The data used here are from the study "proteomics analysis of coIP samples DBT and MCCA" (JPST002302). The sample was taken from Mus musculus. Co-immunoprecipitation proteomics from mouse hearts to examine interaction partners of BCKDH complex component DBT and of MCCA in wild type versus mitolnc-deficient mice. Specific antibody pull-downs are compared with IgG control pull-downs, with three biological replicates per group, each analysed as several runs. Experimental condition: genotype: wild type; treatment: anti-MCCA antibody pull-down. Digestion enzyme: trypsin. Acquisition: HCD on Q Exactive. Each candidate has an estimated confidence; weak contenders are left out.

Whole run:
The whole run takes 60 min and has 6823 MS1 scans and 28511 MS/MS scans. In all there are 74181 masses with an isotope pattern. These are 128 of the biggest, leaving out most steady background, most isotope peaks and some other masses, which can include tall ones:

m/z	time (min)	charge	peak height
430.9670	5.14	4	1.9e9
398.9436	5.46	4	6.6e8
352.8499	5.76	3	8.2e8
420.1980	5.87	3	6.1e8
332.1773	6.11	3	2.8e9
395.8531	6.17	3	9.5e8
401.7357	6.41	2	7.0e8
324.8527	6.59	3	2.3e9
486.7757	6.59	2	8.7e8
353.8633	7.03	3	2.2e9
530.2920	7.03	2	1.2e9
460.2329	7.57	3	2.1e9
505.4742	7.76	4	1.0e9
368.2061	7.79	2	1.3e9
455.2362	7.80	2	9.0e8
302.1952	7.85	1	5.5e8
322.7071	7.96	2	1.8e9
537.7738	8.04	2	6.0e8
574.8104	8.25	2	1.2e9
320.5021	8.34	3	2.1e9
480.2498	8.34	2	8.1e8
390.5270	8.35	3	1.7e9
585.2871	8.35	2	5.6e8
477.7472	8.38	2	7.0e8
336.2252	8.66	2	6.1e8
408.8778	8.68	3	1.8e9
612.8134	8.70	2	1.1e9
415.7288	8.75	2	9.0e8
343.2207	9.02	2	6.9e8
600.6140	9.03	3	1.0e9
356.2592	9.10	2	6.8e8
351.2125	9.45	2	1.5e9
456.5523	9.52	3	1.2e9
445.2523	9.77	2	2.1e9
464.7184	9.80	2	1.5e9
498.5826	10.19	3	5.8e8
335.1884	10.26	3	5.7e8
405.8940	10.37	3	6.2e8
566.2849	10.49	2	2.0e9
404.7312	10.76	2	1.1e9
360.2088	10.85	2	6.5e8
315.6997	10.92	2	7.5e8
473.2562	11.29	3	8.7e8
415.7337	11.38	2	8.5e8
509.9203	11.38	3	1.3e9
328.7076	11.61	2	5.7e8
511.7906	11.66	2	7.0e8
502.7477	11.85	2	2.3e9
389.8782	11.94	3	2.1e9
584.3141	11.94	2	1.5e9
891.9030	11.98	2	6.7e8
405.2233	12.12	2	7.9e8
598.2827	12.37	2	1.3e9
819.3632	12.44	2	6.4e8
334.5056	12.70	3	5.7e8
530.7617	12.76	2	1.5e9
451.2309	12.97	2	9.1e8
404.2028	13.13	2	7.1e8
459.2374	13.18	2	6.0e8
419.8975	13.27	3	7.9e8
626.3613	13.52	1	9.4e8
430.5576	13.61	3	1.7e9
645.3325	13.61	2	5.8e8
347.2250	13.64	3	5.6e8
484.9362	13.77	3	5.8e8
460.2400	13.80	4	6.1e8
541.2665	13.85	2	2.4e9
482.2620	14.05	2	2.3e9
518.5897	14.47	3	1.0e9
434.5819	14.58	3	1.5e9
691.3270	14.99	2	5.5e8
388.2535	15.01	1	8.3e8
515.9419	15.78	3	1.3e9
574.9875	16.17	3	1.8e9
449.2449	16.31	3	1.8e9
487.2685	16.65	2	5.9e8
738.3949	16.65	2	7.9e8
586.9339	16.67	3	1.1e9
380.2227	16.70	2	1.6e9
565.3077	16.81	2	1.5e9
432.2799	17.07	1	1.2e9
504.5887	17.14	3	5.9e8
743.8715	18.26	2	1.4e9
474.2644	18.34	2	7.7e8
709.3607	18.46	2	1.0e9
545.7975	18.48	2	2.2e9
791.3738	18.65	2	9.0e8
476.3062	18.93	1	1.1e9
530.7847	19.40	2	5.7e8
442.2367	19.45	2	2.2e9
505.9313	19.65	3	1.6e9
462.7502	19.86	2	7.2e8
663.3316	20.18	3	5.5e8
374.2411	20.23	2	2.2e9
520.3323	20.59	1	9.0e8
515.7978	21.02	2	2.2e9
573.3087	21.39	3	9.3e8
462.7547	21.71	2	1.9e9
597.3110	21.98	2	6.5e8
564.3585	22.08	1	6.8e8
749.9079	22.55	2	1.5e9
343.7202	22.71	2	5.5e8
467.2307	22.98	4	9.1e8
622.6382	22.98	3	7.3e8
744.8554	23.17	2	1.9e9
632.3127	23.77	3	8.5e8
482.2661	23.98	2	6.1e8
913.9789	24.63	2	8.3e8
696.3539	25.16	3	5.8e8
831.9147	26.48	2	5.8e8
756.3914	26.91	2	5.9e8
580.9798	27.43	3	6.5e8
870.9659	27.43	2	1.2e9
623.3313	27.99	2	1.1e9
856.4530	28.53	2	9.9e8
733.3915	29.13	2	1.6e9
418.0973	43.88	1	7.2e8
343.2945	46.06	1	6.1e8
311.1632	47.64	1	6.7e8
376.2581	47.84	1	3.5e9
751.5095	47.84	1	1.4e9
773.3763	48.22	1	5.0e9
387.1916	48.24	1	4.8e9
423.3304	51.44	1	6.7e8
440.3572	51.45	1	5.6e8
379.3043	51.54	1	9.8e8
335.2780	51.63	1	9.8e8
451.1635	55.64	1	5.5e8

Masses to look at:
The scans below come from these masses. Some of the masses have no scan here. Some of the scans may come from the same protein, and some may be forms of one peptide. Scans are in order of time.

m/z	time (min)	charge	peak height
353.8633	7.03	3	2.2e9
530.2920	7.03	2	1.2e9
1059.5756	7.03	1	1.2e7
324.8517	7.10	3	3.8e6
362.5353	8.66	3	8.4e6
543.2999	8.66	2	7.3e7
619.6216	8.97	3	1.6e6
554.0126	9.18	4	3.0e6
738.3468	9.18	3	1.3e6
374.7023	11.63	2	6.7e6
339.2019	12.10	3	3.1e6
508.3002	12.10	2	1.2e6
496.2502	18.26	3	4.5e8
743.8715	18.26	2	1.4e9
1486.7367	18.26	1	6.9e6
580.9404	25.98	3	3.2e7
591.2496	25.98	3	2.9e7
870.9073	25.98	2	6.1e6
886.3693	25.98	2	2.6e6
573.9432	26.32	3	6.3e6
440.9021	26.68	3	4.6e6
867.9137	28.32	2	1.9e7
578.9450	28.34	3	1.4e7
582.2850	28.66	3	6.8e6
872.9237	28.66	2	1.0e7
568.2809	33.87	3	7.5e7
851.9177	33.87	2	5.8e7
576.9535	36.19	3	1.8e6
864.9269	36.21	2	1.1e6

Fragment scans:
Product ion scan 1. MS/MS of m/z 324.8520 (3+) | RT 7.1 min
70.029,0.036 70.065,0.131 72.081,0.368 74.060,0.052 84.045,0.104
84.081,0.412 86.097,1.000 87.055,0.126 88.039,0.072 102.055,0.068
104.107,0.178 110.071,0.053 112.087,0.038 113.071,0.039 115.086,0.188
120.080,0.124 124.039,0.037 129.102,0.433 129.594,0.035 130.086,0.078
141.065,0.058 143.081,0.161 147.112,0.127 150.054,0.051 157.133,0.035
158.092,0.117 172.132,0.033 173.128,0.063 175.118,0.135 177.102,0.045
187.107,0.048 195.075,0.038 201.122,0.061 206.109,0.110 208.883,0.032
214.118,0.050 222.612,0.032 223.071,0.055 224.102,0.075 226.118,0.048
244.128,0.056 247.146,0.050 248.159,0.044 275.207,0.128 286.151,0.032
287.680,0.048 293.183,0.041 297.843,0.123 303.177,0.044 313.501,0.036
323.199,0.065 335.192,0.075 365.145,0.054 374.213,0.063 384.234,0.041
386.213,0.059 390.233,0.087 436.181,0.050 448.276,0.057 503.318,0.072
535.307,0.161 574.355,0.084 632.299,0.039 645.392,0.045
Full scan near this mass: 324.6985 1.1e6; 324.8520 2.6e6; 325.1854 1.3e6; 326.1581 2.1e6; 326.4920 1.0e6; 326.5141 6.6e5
Fragment matches:
mz,ion
147.112,y1 +K
74.060,y1++
275.207,y2 +K
390.233,y3 +D
503.318,y4 +L
574.355,y5 +A
287.680,y5++
645.392,y6 +A
323.199,y6++
129.102,y1-H2O
130.086,y1-NH3
129.594,y2-NH3++
187.107,y3-NH3++
87.055,a1
158.092,a2
214.118,int. AAA
84.081,immonium K-NH3
86.097,immonium L/I
88.039,immonium D
Putative peptide: NAAAAALDKK - confident, 99%
Source protein: Myosin-6 (Myh6, Q02566) (or a close relative)

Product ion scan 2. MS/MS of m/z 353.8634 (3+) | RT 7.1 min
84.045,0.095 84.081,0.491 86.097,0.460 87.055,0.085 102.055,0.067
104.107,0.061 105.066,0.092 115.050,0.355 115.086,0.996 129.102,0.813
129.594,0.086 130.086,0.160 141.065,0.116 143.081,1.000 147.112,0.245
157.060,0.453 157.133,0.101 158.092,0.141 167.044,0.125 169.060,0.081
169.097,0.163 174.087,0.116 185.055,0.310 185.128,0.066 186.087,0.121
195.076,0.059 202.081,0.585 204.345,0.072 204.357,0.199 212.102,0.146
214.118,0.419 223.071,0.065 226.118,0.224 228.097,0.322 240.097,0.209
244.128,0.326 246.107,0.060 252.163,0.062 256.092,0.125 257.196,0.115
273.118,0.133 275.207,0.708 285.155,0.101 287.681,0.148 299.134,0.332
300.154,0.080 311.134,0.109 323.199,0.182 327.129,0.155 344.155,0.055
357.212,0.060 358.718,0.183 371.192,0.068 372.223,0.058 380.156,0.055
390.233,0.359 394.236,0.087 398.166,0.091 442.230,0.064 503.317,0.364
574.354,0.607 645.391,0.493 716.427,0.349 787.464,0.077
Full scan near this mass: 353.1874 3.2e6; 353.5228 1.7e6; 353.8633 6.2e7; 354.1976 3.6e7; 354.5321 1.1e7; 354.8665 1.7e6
Relative to scan 1, the neutral mass is about 87.03 Da heavier. The peaks in common include scan 1's y1, y2, y3, y4, y5, y5++, y6 and y6++.
Fragment matches:
mz,ion
147.112,y1 +K
275.207,y2 +K
390.233,y3 +D
503.317,y4 +L
252.163,y4++
574.354,y5 +A
287.681,y5++
645.391,y6 +A
323.199,y6++
716.427,y7 +A
358.718,y7++
787.464,y8 +A
394.236,y8++
202.081,b2 +SN
273.118,b3 +A
344.155,b4 +A
129.102,y1-H2O
130.086,y1-NH3
257.196,y2-H2O
129.594,y2-NH3++
372.223,y3-H2O
185.055,b2-NH3
256.092,b3-NH3
327.129,b4-NH3
398.166,b5-NH3
174.087,a2
115.086,int. AA-CO
143.081,int. AA
157.133,int. AL-CO
158.092,int. NA-CO
185.128,int. AL
186.087,int. NA
214.118,int. AAA
244.128,int. DK
285.155,int. AAAA
300.154,int. ALD
357.212,int. LDK
371.192,int. AALD
84.081,immonium K-NH3
86.097,immonium L/I
87.055,immonium N
Putative peptide: SNAAAAALDKK - confident, 99%
Source protein: Myosin-6 (Myh6, Q02566) (or a close relative)

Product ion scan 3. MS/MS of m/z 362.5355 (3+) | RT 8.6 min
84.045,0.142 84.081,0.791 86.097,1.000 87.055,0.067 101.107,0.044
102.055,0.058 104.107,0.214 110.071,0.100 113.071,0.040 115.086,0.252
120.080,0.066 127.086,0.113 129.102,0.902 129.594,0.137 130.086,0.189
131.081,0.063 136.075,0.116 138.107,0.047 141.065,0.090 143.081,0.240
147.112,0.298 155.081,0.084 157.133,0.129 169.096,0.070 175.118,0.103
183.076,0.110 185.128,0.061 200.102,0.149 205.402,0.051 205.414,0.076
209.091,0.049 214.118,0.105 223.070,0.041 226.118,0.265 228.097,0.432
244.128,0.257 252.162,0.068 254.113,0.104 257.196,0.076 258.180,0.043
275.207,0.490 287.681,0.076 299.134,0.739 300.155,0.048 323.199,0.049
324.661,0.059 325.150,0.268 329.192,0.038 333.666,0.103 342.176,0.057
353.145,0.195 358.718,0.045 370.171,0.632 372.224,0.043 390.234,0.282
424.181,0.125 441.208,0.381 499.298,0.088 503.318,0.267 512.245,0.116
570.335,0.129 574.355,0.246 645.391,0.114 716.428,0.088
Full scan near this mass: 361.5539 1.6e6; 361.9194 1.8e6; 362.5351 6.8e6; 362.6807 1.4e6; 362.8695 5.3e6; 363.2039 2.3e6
Relative to scan 2, the neutral mass is about 26.02 Da heavier. The peaks in common include that scan's y4, y4++, y5, y5++, y6, y6++, y7 and y7++. Shifted by that mass: that scan's b2 to 228.097, b3 to 299.134, b4 to 370.171.
Fragment matches:
mz,ion
147.112,y1 +K
275.207,y2 +K
138.107,y2++
390.234,y3 +D
503.318,y4 +L
252.162,y4++
574.355,y5 +A
287.681,y5++
645.391,y6 +A
323.199,y6++
716.428,y7 +A
358.718,y7++
228.097,b2 +[+26.0157]-SN
299.134,b3 +A
370.171,b4 +A
441.208,b5 +A
512.245,b6 +A
129.102,y1-H2O
130.086,y1-NH3
257.196,y2-H2O
258.180,y2-NH3
129.594,y2-NH3++
372.224,y3-H2O
353.145,b4-NH3
424.181,b5-NH3
200.102,a2
342.176,a4
115.086,int. AA-CO
143.081,int. AA
157.133,int. AL-CO
185.128,int. AL
214.118,int. AAA
244.128,int. DK
300.155,int. ALD
84.081,immonium K-NH3
86.097,immonium L/I
87.055,immonium N
101.107,immonium K
Putative peptide: [+26.0157]-SNAAAAALDKK - fairly confident, 90%
Source protein: Myosin-6 (Myh6, Q02566) (or a close relative)

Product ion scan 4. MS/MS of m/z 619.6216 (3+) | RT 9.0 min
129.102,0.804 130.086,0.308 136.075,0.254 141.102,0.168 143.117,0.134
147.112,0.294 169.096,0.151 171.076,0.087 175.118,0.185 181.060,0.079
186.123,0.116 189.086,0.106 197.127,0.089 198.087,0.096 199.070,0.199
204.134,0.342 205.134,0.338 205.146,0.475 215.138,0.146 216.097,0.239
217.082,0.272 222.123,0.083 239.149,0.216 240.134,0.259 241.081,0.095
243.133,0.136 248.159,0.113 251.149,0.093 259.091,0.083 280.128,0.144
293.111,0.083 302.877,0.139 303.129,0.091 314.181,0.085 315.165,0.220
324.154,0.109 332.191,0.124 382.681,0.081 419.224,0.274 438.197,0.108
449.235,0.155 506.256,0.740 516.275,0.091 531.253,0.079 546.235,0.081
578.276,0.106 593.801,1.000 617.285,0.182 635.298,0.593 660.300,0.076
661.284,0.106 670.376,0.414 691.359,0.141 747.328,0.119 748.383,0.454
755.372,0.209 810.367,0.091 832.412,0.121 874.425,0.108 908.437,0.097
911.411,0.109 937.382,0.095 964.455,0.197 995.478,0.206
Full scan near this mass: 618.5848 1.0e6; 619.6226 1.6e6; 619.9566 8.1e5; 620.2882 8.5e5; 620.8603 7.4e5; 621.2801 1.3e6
Fragment matches: no assignments
Putative peptide: not identified

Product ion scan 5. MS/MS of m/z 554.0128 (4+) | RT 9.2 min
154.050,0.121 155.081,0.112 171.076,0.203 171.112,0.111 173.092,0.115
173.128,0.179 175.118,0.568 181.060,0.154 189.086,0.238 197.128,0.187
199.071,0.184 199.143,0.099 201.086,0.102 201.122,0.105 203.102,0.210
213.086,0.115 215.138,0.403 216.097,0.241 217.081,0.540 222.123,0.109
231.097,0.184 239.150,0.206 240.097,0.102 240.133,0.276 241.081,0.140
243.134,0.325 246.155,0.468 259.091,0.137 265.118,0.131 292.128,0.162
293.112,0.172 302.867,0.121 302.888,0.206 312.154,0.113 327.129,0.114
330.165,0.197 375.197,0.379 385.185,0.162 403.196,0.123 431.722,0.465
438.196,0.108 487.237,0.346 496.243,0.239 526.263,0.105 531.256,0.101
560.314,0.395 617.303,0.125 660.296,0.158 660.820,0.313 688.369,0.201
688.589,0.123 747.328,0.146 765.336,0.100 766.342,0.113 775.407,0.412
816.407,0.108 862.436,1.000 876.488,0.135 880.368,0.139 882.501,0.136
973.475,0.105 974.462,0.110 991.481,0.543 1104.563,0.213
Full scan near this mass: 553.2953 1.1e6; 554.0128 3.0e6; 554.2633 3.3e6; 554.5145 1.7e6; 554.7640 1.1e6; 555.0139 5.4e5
Fragment matches:
mz,ion
175.118,y1 +R
246.155,y2 +A
375.197,y3 +E
560.314,y4 +K[+57.0215]
688.369,y5 +Q
775.407,y6 +S
862.436,y7 +S
431.722,y7++
991.481,y8 +E
496.243,y8++
1104.563,y9 +L
617.303,y10++ +E
660.820,y11++ +S
765.336,b6
973.475,y8-H2O
974.462,y8-NH3
487.237,y8-H2O++
239.150,b2-H2O
240.133,b2-NH3
403.196,b3-NH3
531.256,b4-H2O
660.296,b5-H2O
747.328,b6-H2O
438.196,b7-H2O++
173.092,int. EA-CO
189.086,int. ES-CO
199.071,int. ES-H2O
201.086,int. EA
215.138,int. EL-CO
216.097,int. SQ
217.081,int. ES
231.097,int. EE-CO
241.081,int. EE-H2O
243.134,int. EL
259.091,int. EE
265.118,int. YE-CO
293.112,int. YE
312.154,int. SEL-H2O
330.165,int. SEL
Putative peptide: QKYEESQSELESSQK[+57.0215]EAR - fairly confident, 90%
Source protein: Myosin-6 (Myh6, Q02566) (or a close relative)

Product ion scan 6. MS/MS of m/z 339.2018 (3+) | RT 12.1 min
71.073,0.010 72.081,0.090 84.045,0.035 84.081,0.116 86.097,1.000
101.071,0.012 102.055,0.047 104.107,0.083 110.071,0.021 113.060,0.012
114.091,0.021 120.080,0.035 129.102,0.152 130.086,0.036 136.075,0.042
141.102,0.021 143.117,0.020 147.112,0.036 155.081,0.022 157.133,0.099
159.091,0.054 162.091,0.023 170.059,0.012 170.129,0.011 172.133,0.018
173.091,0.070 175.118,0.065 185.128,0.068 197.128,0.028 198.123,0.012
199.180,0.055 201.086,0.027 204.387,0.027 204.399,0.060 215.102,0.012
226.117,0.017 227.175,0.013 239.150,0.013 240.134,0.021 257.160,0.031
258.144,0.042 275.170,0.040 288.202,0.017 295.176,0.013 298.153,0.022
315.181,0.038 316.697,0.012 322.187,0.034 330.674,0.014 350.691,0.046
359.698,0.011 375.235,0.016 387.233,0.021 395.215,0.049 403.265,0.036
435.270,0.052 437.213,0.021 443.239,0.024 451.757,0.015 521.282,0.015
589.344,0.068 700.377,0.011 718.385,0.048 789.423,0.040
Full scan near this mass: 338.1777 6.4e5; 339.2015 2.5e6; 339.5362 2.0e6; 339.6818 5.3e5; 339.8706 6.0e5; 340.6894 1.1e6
Fragment matches:
mz,ion
147.112,y1 +K
275.170,y2 +Q
403.265,y3 +K
589.344,y4 +W
295.176,y4++
718.385,y5 +E
359.698,y5++
240.134,y5+++
789.423,y6 +A
395.215,y6++
451.757,y7++ +L
227.175,b2 +IL
129.102,y1-H2O
130.086,y1-NH3
257.160,y2-H2O
258.144,y2-NH3
700.377,y5-H2O
350.691,y5-H2O++
443.239,y7-NH3++
199.180,a2
157.133,int. LA-CO
173.091,int. AE-CO
185.128,int. LA
201.086,int. AE
315.181,int. WK
84.045,immonium E-H2O
84.081,immonium K-NH3
86.097,immonium L/I
101.071,immonium Q
102.055,immonium E
159.091,immonium W
Putative peptide: ILAEWKQK - confident, 99%
Source protein: Myosin-6 (Myh6, Q02566) (or a close relative)

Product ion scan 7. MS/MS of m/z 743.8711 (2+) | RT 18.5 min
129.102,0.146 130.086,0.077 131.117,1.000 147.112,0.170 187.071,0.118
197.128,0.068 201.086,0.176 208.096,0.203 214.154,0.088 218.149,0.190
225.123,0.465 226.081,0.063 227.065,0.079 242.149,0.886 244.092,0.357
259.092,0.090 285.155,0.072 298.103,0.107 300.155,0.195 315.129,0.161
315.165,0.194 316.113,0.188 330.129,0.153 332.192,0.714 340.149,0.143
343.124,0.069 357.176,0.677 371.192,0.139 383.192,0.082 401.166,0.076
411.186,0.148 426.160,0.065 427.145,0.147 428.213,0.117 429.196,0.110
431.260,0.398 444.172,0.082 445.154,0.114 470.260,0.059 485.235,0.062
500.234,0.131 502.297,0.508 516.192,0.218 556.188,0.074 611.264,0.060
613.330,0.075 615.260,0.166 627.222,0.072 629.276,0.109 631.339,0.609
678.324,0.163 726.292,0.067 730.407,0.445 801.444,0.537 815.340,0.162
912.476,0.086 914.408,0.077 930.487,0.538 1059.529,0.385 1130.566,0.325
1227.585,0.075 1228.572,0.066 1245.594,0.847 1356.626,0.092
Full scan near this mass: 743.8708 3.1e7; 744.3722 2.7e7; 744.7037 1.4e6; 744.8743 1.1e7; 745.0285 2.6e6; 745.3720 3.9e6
Fragment matches:
mz,ion
147.112,y1 +K
218.149,y2 +A
332.192,y3 +N
431.260,y4 +V
502.297,y5 +A
631.339,y6 +E
730.407,y7 +V
801.444,y8 +A
930.487,y9 +E
1059.529,y10 +E
1130.566,y11 +A
1245.594,y12 +D
242.149,b2 +LQ
357.176,b3 +D
428.213,b4 +A
129.102,y1-H2O
130.086,y1-NH3
315.165,y3-NH3
613.330,y6-H2O
912.476,y9-H2O
1227.585,y12-H2O
1228.572,y12-NH3
1356.626,y13-NH3
678.324,y13-H2O++
225.123,b2-NH3
340.149,b3-NH3
411.186,b4-NH3
214.154,a2
187.071,int. DA
201.086,int. AE
244.092,int. QD
259.092,int. EE
285.155,int. AVN
298.103,int. DAE-H2O
300.155,int. EAV
315.129,int. QDA
316.113,int. DAE
330.129,int. AEE
371.192,int. AVEA
401.166,int. AEEA
429.196,int. EEAV
444.172,int. QDAE
445.154,int. DAEE
Putative peptide: LQDAEEAVEAVNAK - confident, 99%
Source protein: Myosin-6 (Myh6, Q02566) (or a close relative)

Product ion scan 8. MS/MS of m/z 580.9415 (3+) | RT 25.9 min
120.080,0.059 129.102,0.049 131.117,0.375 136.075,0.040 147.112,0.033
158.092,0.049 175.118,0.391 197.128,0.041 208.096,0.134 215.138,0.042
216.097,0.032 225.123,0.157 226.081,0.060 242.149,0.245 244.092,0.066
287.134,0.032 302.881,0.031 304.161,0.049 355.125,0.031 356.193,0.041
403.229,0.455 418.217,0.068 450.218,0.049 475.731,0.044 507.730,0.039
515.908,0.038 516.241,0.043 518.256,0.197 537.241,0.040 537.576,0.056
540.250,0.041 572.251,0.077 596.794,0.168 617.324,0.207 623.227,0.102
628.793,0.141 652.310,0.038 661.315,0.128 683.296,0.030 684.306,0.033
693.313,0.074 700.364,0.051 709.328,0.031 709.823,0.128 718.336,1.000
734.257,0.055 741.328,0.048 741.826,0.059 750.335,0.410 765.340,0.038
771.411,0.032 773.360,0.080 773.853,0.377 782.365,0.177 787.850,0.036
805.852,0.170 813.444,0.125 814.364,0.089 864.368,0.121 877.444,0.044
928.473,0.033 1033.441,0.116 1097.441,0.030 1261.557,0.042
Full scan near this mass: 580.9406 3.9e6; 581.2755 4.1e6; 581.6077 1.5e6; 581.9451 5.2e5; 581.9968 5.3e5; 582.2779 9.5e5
Fragment matches:
mz,ion
175.118,y1 +R
304.161,y2 +E
403.229,y3 +V
518.256,y4 +D
617.324,y5 +V
877.444,y7 +LM[+15.9949]
507.730,y8++ +D[+21.9819]
572.251,y9++ +E
628.793,y10++ +I
693.313,y11++ +E
750.335,y12++ +N
814.364,y13++ +Q
242.149,b2 +LQ
356.193,b3 +N
864.368,b7
158.092,y1-NH3
287.134,y2-NH3
700.364,y6-CH4SO
813.444,y7-CH4SO
475.731,y8-CH4SO++
540.250,y9-CH4SO++
596.794,y10-CH4SO++
661.315,y11-CH4SO++
684.306,y11-H2O++
718.336,y12-CH4SO++
741.328,y12-H2O++
741.826,y12-NH3++
782.365,y13-CH4SO++
805.852,y13-NH3++
225.123,b2-NH3
216.097,int. NE-CO
226.081,int. NE-H2O
244.092,int. NE
Putative peptide: LQNEIEDLM[+15.9949]VDVER with a sodium ion in place of a proton (+21.982 Da); the site is not settled - fairly confident, 90%
Source protein: Myosin-6 (Myh6, Q02566) (or a close relative)

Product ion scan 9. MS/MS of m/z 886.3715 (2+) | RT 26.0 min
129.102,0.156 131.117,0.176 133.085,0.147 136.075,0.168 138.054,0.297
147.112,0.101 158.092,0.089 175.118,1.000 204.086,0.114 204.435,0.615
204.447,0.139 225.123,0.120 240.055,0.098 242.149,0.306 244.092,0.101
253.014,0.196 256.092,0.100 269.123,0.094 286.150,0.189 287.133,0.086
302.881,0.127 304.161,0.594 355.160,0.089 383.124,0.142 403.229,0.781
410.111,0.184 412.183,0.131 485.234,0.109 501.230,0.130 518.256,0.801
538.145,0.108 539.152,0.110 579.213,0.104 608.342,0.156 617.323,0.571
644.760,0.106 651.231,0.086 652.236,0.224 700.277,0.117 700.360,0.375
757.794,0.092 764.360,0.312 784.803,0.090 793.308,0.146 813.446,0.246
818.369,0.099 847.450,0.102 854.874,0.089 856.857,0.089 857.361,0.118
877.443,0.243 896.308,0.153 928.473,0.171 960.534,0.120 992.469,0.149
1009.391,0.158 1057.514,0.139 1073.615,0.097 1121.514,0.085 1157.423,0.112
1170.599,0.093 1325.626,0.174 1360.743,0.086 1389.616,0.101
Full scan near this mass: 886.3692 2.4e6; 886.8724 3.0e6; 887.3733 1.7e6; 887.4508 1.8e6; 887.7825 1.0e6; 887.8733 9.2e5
Compared with scan 8, the neutral mass is about 30.93 Da heavier. Shared peaks include that scan's b2, y1, y2, y3, y4, y5 and y7.
Fragment matches:
mz,ion
175.118,y1 +R
304.161,y2 +E
403.229,y3 +V
518.256,y4 +D
617.323,y5 +V
764.360,y6 +M[+15.9949]
877.443,y7 +L
992.469,y8 +D
1121.514,y9 +E
242.149,b2 +LQ
538.145,b4 +NE[+52.9115]
651.231,b5 +I
158.092,y1-NH3
286.150,y2-H2O
287.133,y2-NH3
501.230,y4-NH3
700.360,y6-CH4SO
813.446,y7-CH4SO
928.473,y8-CH4SO
1057.514,y9-CH4SO
1170.599,y10-CH4SO
225.123,b2-NH3
Putative peptide: LQNEIEDLM[+15.9949]VDVER and an iron(III) ion in place of three protons (+52.911 Da), position not fixed by the fragments - fairly confident, 90%
Source protein: Myosin-6 (Myh6, Q02566) (or a close relative)

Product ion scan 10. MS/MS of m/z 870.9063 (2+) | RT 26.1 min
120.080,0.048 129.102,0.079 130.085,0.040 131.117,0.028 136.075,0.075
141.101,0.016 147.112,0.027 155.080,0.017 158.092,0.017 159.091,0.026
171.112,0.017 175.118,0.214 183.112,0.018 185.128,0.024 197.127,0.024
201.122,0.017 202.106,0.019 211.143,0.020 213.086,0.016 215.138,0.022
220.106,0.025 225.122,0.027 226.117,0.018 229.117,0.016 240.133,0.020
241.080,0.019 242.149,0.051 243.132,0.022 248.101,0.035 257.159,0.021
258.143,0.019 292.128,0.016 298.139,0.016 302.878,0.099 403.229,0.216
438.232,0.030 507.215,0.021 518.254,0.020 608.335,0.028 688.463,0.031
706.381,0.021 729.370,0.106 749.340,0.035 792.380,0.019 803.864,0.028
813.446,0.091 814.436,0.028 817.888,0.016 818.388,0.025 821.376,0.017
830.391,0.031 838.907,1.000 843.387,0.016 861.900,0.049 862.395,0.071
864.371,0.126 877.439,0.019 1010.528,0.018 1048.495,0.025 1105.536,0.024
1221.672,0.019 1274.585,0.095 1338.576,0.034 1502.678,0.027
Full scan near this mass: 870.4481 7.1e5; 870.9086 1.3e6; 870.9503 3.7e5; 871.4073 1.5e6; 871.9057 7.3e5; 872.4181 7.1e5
The same neutral mass as scan 8, at another charge and at about the same time. A modification may sit on another residue here, which would move the fragments between the two sites. Recurring here: scan 8's b2, b7, y1, y3, y4 and y7.
Fragment matches:
mz,ion
175.118,y1 +R
403.229,y3 +VE
518.254,y4 +D
877.439,y7 +LM[+15.9949]V
242.149,b2 +LQ
507.215,b4 +NE[+21.9819]
749.340,b6 +IE
864.371,b7 +D
1338.576,b11
158.092,y1-NH3
813.446,y7-CH4SO
225.122,b2-NH3
1274.585,b11-CH4SO
838.907,p-CH4SO++
861.900,p-H2O++
862.395,p-NH3++
Putative peptide: LQNEIEDLM[+15.9949]VDVER with a sodium ion in place of a proton (+21.982 Da); the site is not settled - fairly confident, 90%
Source protein: Myosin-6 (Myh6, Q02566) (or a close relative)

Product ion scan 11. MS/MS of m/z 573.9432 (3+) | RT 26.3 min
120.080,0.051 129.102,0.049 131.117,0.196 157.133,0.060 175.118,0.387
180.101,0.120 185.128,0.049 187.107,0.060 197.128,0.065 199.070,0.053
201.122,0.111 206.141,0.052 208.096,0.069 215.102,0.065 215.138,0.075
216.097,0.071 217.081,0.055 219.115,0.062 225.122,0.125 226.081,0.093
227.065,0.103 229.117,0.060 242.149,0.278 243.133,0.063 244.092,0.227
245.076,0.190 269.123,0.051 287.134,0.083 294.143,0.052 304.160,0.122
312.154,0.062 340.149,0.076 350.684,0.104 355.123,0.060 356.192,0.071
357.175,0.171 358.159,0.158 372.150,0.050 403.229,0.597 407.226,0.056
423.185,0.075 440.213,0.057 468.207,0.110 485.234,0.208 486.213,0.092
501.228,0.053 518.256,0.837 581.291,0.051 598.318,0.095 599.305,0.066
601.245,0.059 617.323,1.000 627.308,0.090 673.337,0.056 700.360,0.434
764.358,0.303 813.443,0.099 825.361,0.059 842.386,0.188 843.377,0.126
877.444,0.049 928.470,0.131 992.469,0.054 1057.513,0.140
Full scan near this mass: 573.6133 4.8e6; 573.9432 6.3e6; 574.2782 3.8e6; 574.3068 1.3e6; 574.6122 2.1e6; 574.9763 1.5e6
Fragment matches:
mz,ion
175.118,y1 +R
304.160,y2 +E
403.229,y3 +V
518.256,y4 +D
617.323,y5 +V
764.358,y6 +M[+15.9949]
877.444,y7 +L
992.469,y8 +D
242.149,b2 +LQ
356.192,b3 +N
485.234,b4 +E
598.318,b5 +I
842.386,b7 +ED
287.134,y2-NH3
501.228,y4-NH3
700.360,y6-CH4SO
813.443,y7-CH4SO
928.470,y8-CH4SO
1057.513,y9-CH4SO
225.122,b2-NH3
468.207,b4-NH3
581.291,b5-NH3
825.361,b7-NH3
187.107,int. VD-CO
201.122,int. DL-CO
215.102,int. VD
215.138,int. EI-CO
216.097,int. NE-CO
217.081,int. ED-CO
226.081,int. NE-H2O
227.065,int. ED-H2O
229.117,int. DL
243.133,int. EI
244.092,int. NE
245.076,int. ED
340.149,int. IED-H2O
357.175,int. NEI
358.159,int. IED
372.150,int. QNE
Putative peptide: LQNEIEDLM[+15.9949]VDVER picked at isotope +1 - tentative, 50% or LQN[+0.9840]EIEDLM[+15.9949]VDVER - doubtful, 35%
Source protein: Myosin-6 (Myh6, Q02566) (or a close relative)

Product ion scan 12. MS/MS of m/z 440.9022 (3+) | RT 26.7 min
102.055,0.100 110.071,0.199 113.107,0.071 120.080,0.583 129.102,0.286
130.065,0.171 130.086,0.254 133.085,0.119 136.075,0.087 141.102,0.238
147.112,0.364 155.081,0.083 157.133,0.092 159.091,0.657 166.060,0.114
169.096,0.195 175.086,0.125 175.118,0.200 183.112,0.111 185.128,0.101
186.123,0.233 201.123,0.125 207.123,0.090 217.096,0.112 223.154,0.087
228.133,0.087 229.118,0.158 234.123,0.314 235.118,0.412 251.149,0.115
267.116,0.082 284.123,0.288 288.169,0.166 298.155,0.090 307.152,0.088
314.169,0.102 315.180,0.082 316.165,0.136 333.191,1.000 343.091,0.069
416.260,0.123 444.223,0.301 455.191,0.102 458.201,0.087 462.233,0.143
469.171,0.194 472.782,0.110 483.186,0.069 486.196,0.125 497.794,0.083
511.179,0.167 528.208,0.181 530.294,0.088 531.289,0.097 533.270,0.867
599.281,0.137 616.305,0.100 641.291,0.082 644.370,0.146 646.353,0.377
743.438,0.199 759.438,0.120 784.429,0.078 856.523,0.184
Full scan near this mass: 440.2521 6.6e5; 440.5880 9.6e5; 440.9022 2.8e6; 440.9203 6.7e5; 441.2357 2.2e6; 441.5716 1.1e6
Fragment matches:
mz,ion
147.112,y1 +K
333.191,y2 +W
462.233,y3 +E
533.270,y4 +A
646.353,y5 +L
759.438,y6 +I
472.782,y7++ +K[+57.0215]
530.294,y8++ +D
129.102,y1-H2O
130.086,y1-NH3
315.180,y2-H2O
316.165,y2-NH3
444.223,y3-H2O
234.123,a2
157.133,int. LA-CO
185.128,int. LA
314.169,int. LAE
102.055,immonium E
120.080,immonium F
159.091,immonium W
Putative peptide: NFDK[+57.0215]ILAEWK - leaning, 75%
Source protein: Myosin-6 (Myh6, Q02566) (or a close relative), if the peptide is right

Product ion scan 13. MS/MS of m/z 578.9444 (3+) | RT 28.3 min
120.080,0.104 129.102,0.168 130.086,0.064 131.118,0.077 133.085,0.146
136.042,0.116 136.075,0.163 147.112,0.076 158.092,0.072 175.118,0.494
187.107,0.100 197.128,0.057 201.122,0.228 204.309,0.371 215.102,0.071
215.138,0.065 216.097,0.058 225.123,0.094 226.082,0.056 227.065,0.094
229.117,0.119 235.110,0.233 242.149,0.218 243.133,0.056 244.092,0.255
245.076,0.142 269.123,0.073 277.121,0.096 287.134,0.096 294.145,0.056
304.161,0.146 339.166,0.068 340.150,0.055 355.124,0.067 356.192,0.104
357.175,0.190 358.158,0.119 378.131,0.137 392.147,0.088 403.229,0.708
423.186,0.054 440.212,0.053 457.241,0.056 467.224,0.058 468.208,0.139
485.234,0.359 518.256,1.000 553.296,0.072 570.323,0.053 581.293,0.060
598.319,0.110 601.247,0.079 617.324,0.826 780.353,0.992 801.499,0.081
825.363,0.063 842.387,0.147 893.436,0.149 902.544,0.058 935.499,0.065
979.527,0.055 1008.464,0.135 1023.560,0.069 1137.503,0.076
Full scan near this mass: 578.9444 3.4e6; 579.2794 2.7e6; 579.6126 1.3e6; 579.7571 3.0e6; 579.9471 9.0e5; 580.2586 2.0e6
Relative to scan 10, this peptide measures about 5.99 Da lighter. The peaks in common include that scan's b2, y1, y3 and y4.
Fragment matches:
mz,ion
175.118,y1 +R
304.161,y2 +E
403.229,y3 +V
518.256,y4 +D
617.324,y5 +V
780.353,y6 +M[+31.9898]
893.436,y7 +L
1008.464,y8 +D
1137.503,y9 +E
242.149,b2 +LQ
356.192,b3 +N
485.234,b4 +E
598.319,b5 +I
842.387,b7 +ED
158.092,y1-NH3
287.134,y2-NH3
225.123,b2-NH3
339.166,b3-NH3
467.224,b4-H2O
468.208,b4-NH3
581.293,b5-NH3
825.363,b7-NH3
457.241,a4
570.323,a5
187.107,int. VD-CO
201.122,int. DL-CO
215.102,int. VD
215.138,int. EI-CO
216.097,int. NE-CO
226.082,int. NE-H2O
227.065,int. ED-H2O
229.117,int. DL
243.133,int. EI
244.092,int. NE
245.076,int. ED
277.121,int. LM[+31.9898]
340.150,int. IED-H2O
357.175,int. NEI
358.158,int. IED
378.131,int. M[+31.9898]VD
392.147,int. DLM[+31.9898]
Putative peptide: LQNEIEDLM[+31.9898]VDVER - fairly confident, 90%
Source protein: Myosin-6 (Myh6, Q02566) (or a close relative)

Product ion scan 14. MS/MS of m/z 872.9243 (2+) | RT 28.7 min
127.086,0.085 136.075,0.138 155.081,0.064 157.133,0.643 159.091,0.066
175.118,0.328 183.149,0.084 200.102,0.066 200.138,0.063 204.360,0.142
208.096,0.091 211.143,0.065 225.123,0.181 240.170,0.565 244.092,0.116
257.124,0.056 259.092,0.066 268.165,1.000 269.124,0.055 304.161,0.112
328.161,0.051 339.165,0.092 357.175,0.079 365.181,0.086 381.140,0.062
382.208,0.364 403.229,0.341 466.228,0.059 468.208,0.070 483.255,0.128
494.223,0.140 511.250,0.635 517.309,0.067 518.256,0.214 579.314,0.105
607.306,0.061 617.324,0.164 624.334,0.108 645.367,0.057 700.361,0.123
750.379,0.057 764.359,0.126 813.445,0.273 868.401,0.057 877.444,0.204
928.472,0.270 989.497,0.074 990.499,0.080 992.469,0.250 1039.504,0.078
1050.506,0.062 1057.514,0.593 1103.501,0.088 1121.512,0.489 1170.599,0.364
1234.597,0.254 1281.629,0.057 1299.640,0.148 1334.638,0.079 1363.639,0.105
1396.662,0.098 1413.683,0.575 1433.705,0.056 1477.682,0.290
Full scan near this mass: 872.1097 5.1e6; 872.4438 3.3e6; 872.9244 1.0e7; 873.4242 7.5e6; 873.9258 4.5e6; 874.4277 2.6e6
Compared with scan 8, the neutral mass is about 4.03 Da heavier. Shared peaks include that scan's y1, y2, y3, y4, y5 and y7. Moved by the same mass: scan 8's b7 to 868.401.
Fragment matches:
mz,ion
175.118,y1 +R
304.161,y2 +E
403.229,y3 +V
518.256,y4 +D
617.324,y5 +V
764.359,y6 +M[+15.9949]
877.444,y7 +L
992.469,y8 +D
1121.512,y9 +E
1234.597,y10 +I
1363.639,y11 +E
1477.682,y12 +N
268.165,b2 +[+26.0157]-LQ
382.208,b3 +N
511.250,b4 +E
624.334,b5 +I
868.401,b7 +ED
700.361,y6-CH4SO
813.445,y7-CH4SO
928.472,y8-CH4SO
1057.514,y9-CH4SO
1103.501,y9-H2O
1170.599,y10-CH4SO
1299.640,y11-CH4SO
1413.683,y12-CH4SO
365.181,b3-NH3
494.223,b4-NH3
607.306,b5-NH3
240.170,a2
483.255,a4
244.092,int. NE
339.165,int. NEI-H2O
357.175,int. NEI
Putative peptide: [+26.0157]-LQNEIEDLM[+15.9949]VDVER - fairly confident, 85%
Source protein: Myosin-6 (Myh6, Q02566) (or a close relative)

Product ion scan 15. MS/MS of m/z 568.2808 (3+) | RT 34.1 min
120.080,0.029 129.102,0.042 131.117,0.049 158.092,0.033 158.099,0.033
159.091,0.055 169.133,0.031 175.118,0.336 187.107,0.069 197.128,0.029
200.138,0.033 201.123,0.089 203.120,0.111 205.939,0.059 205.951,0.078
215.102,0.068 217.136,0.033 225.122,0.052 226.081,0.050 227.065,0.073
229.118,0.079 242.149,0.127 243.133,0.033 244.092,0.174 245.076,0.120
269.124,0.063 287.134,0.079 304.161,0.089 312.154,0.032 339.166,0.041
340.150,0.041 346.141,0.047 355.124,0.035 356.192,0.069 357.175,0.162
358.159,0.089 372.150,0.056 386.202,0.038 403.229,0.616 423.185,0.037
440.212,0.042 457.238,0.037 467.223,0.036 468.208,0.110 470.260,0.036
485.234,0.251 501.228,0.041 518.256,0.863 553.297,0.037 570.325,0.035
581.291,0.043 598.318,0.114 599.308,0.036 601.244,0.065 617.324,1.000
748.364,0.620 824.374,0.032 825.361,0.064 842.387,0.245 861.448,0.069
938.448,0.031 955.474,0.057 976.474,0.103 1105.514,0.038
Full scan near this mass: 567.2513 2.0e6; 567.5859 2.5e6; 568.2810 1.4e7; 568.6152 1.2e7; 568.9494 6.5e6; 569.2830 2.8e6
Relative to scan 13, the neutral mass is about 31.99 Da lighter. The peaks in common include scan 13's b4, b5, b7, y1, y2, y3, y4 and y5. Shifted by that mass: that scan's y6 to 748.364, y7 to 861.448, y8 to 976.474, y9 to 1105.514.
Fragment matches:
mz,ion
175.118,y1 +R
304.161,y2 +E
403.229,y3 +V
518.256,y4 +D
617.324,y5 +V
748.364,y6 +M
861.448,y7 +L
976.474,y8 +D
1105.514,y9 +E
242.149,b2 +LQ
356.192,b3 +N
485.234,b4 +E
598.318,b5 +I
842.387,b7 +ED
955.474,b8 +L
158.092,y1-NH3
287.134,y2-NH3
386.202,y3-NH3
501.228,y4-NH3
599.308,y5-H2O
225.122,b2-NH3
339.166,b3-NH3
467.223,b4-H2O
468.208,b4-NH3
581.291,b5-NH3
824.374,b7-H2O
825.361,b7-NH3
938.448,b8-NH3
457.238,a4
570.325,a5
187.107,int. VD-CO
201.123,int. DL-CO
215.102,int. VD
226.081,int. NE-H2O
227.065,int. ED-H2O
229.118,int. DL
243.133,int. EI
244.092,int. NE
245.076,int. ED
340.150,int. IED-H2O
346.141,int. MVD
357.175,int. NEI
358.159,int. IED
372.150,int. QNE
Putative peptide: LQNEIEDLMVDVER - confident, 98%
Source protein: Myosin-6 (Myh6, Q02566) (or a close relative)

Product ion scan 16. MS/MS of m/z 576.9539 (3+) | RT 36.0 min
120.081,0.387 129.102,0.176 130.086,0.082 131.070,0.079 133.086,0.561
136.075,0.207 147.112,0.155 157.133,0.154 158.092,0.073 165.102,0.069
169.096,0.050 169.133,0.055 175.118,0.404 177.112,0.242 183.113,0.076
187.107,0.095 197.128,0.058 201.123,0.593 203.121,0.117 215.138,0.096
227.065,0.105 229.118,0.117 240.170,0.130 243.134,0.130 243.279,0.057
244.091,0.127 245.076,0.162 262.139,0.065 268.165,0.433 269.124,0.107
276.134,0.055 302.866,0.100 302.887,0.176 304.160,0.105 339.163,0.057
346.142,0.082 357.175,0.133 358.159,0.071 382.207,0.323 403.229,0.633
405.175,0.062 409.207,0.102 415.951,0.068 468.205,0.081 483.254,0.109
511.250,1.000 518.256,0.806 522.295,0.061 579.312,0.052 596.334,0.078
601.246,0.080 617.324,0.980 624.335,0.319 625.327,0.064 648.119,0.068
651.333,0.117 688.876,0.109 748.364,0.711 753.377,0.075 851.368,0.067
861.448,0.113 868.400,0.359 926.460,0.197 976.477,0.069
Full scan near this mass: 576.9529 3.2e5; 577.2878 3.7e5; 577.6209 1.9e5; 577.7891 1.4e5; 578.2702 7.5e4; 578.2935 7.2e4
Relative to scan 14, this peptide measures about 15.99 Da lighter. Recurring here: scan 14's b4, b5, b7, y1, y2, y3, y4 and y5. Moved by the same mass: that scan's y6 to 748.364, y7 to 861.448, y8 to 976.477.
Fragment matches:
mz,ion
175.118,y1 +R
304.160,y2 +E
403.229,y3 +V
518.256,y4 +D
617.324,y5 +V
748.364,y6 +M
861.448,y7 +L
976.477,y8 +D
268.165,b2 +[+26.0157]-LQ
382.207,b3 +N
511.250,b4 +E
624.335,b5 +I
753.377,b6 +E
868.400,b7 +D
158.092,y1-NH3
851.368,b7-NH3
240.170,a2
483.254,a4
596.334,a5
201.123,int. DL-CO
215.138,int. EI-CO
227.065,int. ED-H2O
229.118,int. DL
243.134,int. EI
244.091,int. NE
245.076,int. ED
339.163,int. NEI-H2O
346.142,int. MVD
357.175,int. NEI
358.159,int. IED
Putative peptide: [+26.0157]-LQNEIEDLMVDVER - fairly confident, 90%
Source protein: Myosin-6 (Myh6, Q02566) (or a close relative)

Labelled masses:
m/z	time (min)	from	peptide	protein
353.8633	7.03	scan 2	SNAAAAALDKK	Myh6 (or a close relative)
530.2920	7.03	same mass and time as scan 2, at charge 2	SNAAAAALDKK	Myh6 (or a close relative)
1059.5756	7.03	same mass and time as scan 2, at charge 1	SNAAAAALDKK	Myh6 (or a close relative)
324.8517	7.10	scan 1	NAAAAALDKK	Myh6 (or a close relative)
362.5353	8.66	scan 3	[+26.0157]-SNAAAAALDKK	Myh6 (or a close relative)
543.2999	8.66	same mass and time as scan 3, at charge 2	[+26.0157]-SNAAAAALDKK	Myh6 (or a close relative)
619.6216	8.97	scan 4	unknown	-
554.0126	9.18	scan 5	QKYEESQSELESSQK[+57.0215]EAR	Myh6 (or a close relative)
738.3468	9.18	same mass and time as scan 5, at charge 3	QKYEESQSELESSQK[+57.0215]EAR	Myh6 (or a close relative)
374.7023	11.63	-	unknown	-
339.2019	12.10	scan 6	ILAEWKQK	Myh6 (or a close relative)
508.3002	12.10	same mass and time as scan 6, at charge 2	ILAEWKQK	Myh6 (or a close relative)
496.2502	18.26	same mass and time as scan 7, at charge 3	LQDAEEAVEAVNAK	Myh6 (or a close relative)
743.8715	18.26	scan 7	LQDAEEAVEAVNAK	Myh6 (or a close relative)
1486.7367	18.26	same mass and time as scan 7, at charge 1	LQDAEEAVEAVNAK	Myh6 (or a close relative)
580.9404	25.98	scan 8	LQNEIEDLM[+15.9949]VDVER with a sodium ion in place of a proton (+21.982 Da); the site is not settled	Myh6 (or a close relative)
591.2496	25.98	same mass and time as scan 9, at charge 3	LQNEIEDLM[+15.9949]VDVER with an iron(III) ion in place of three protons (+52.911 Da); the site is not settled	Myh6 (or a close relative)
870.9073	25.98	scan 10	LQNEIEDLM[+15.9949]VDVER with a sodium ion in place of a proton (+21.982 Da) (unlocalised)	Myh6 (or a close relative)
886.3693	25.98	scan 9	LQNEIEDLM[+15.9949]VDVER with an iron(III) ion in place of three protons (+52.911 Da); the site is not settled	Myh6 (or a close relative)
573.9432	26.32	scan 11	LQNEIEDLM[+15.9949]VDVER picked at isotope +1 (uncertain)	Myh6 (or a close relative)
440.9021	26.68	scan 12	NFDK[+57.0215]ILAEWK (uncertain)	Myh6 (or a close relative), if the peptide is right
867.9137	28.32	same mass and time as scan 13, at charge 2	LQNEIEDLM[+31.9898]VDVER	Myh6 (or a close relative)
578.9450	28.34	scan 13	LQNEIEDLM[+31.9898]VDVER	Myh6 (or a close relative)
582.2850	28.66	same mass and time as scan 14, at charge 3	[+26.0157]-LQNEIEDLM[+15.9949]VDVER	Myh6 (or a close relative)
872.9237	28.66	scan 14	[+26.0157]-LQNEIEDLM[+15.9949]VDVER	Myh6 (or a close relative)
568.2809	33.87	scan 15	LQNEIEDLMVDVER	Myh6 (or a close relative)
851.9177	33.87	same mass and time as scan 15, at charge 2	LQNEIEDLMVDVER	Myh6 (or a close relative)
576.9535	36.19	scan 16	[+26.0157]-LQNEIEDLMVDVER	Myh6 (or a close relative)
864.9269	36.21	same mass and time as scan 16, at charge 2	[+26.0157]-LQNEIEDLMVDVER	Myh6 (or a close relative)

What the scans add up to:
- Scans 1, 2, 3, 5, 6, 7, 8, 9, 10, 11, 13, 14, 15 and 16: 6 peptides of Myosin-6 (Myh6, Q02566). These scans cover residues 1399-1412, 1423-1447 and 1454-1477 of its 1938 residues. Each could also come from a close relative. Scan 12 may belong here too.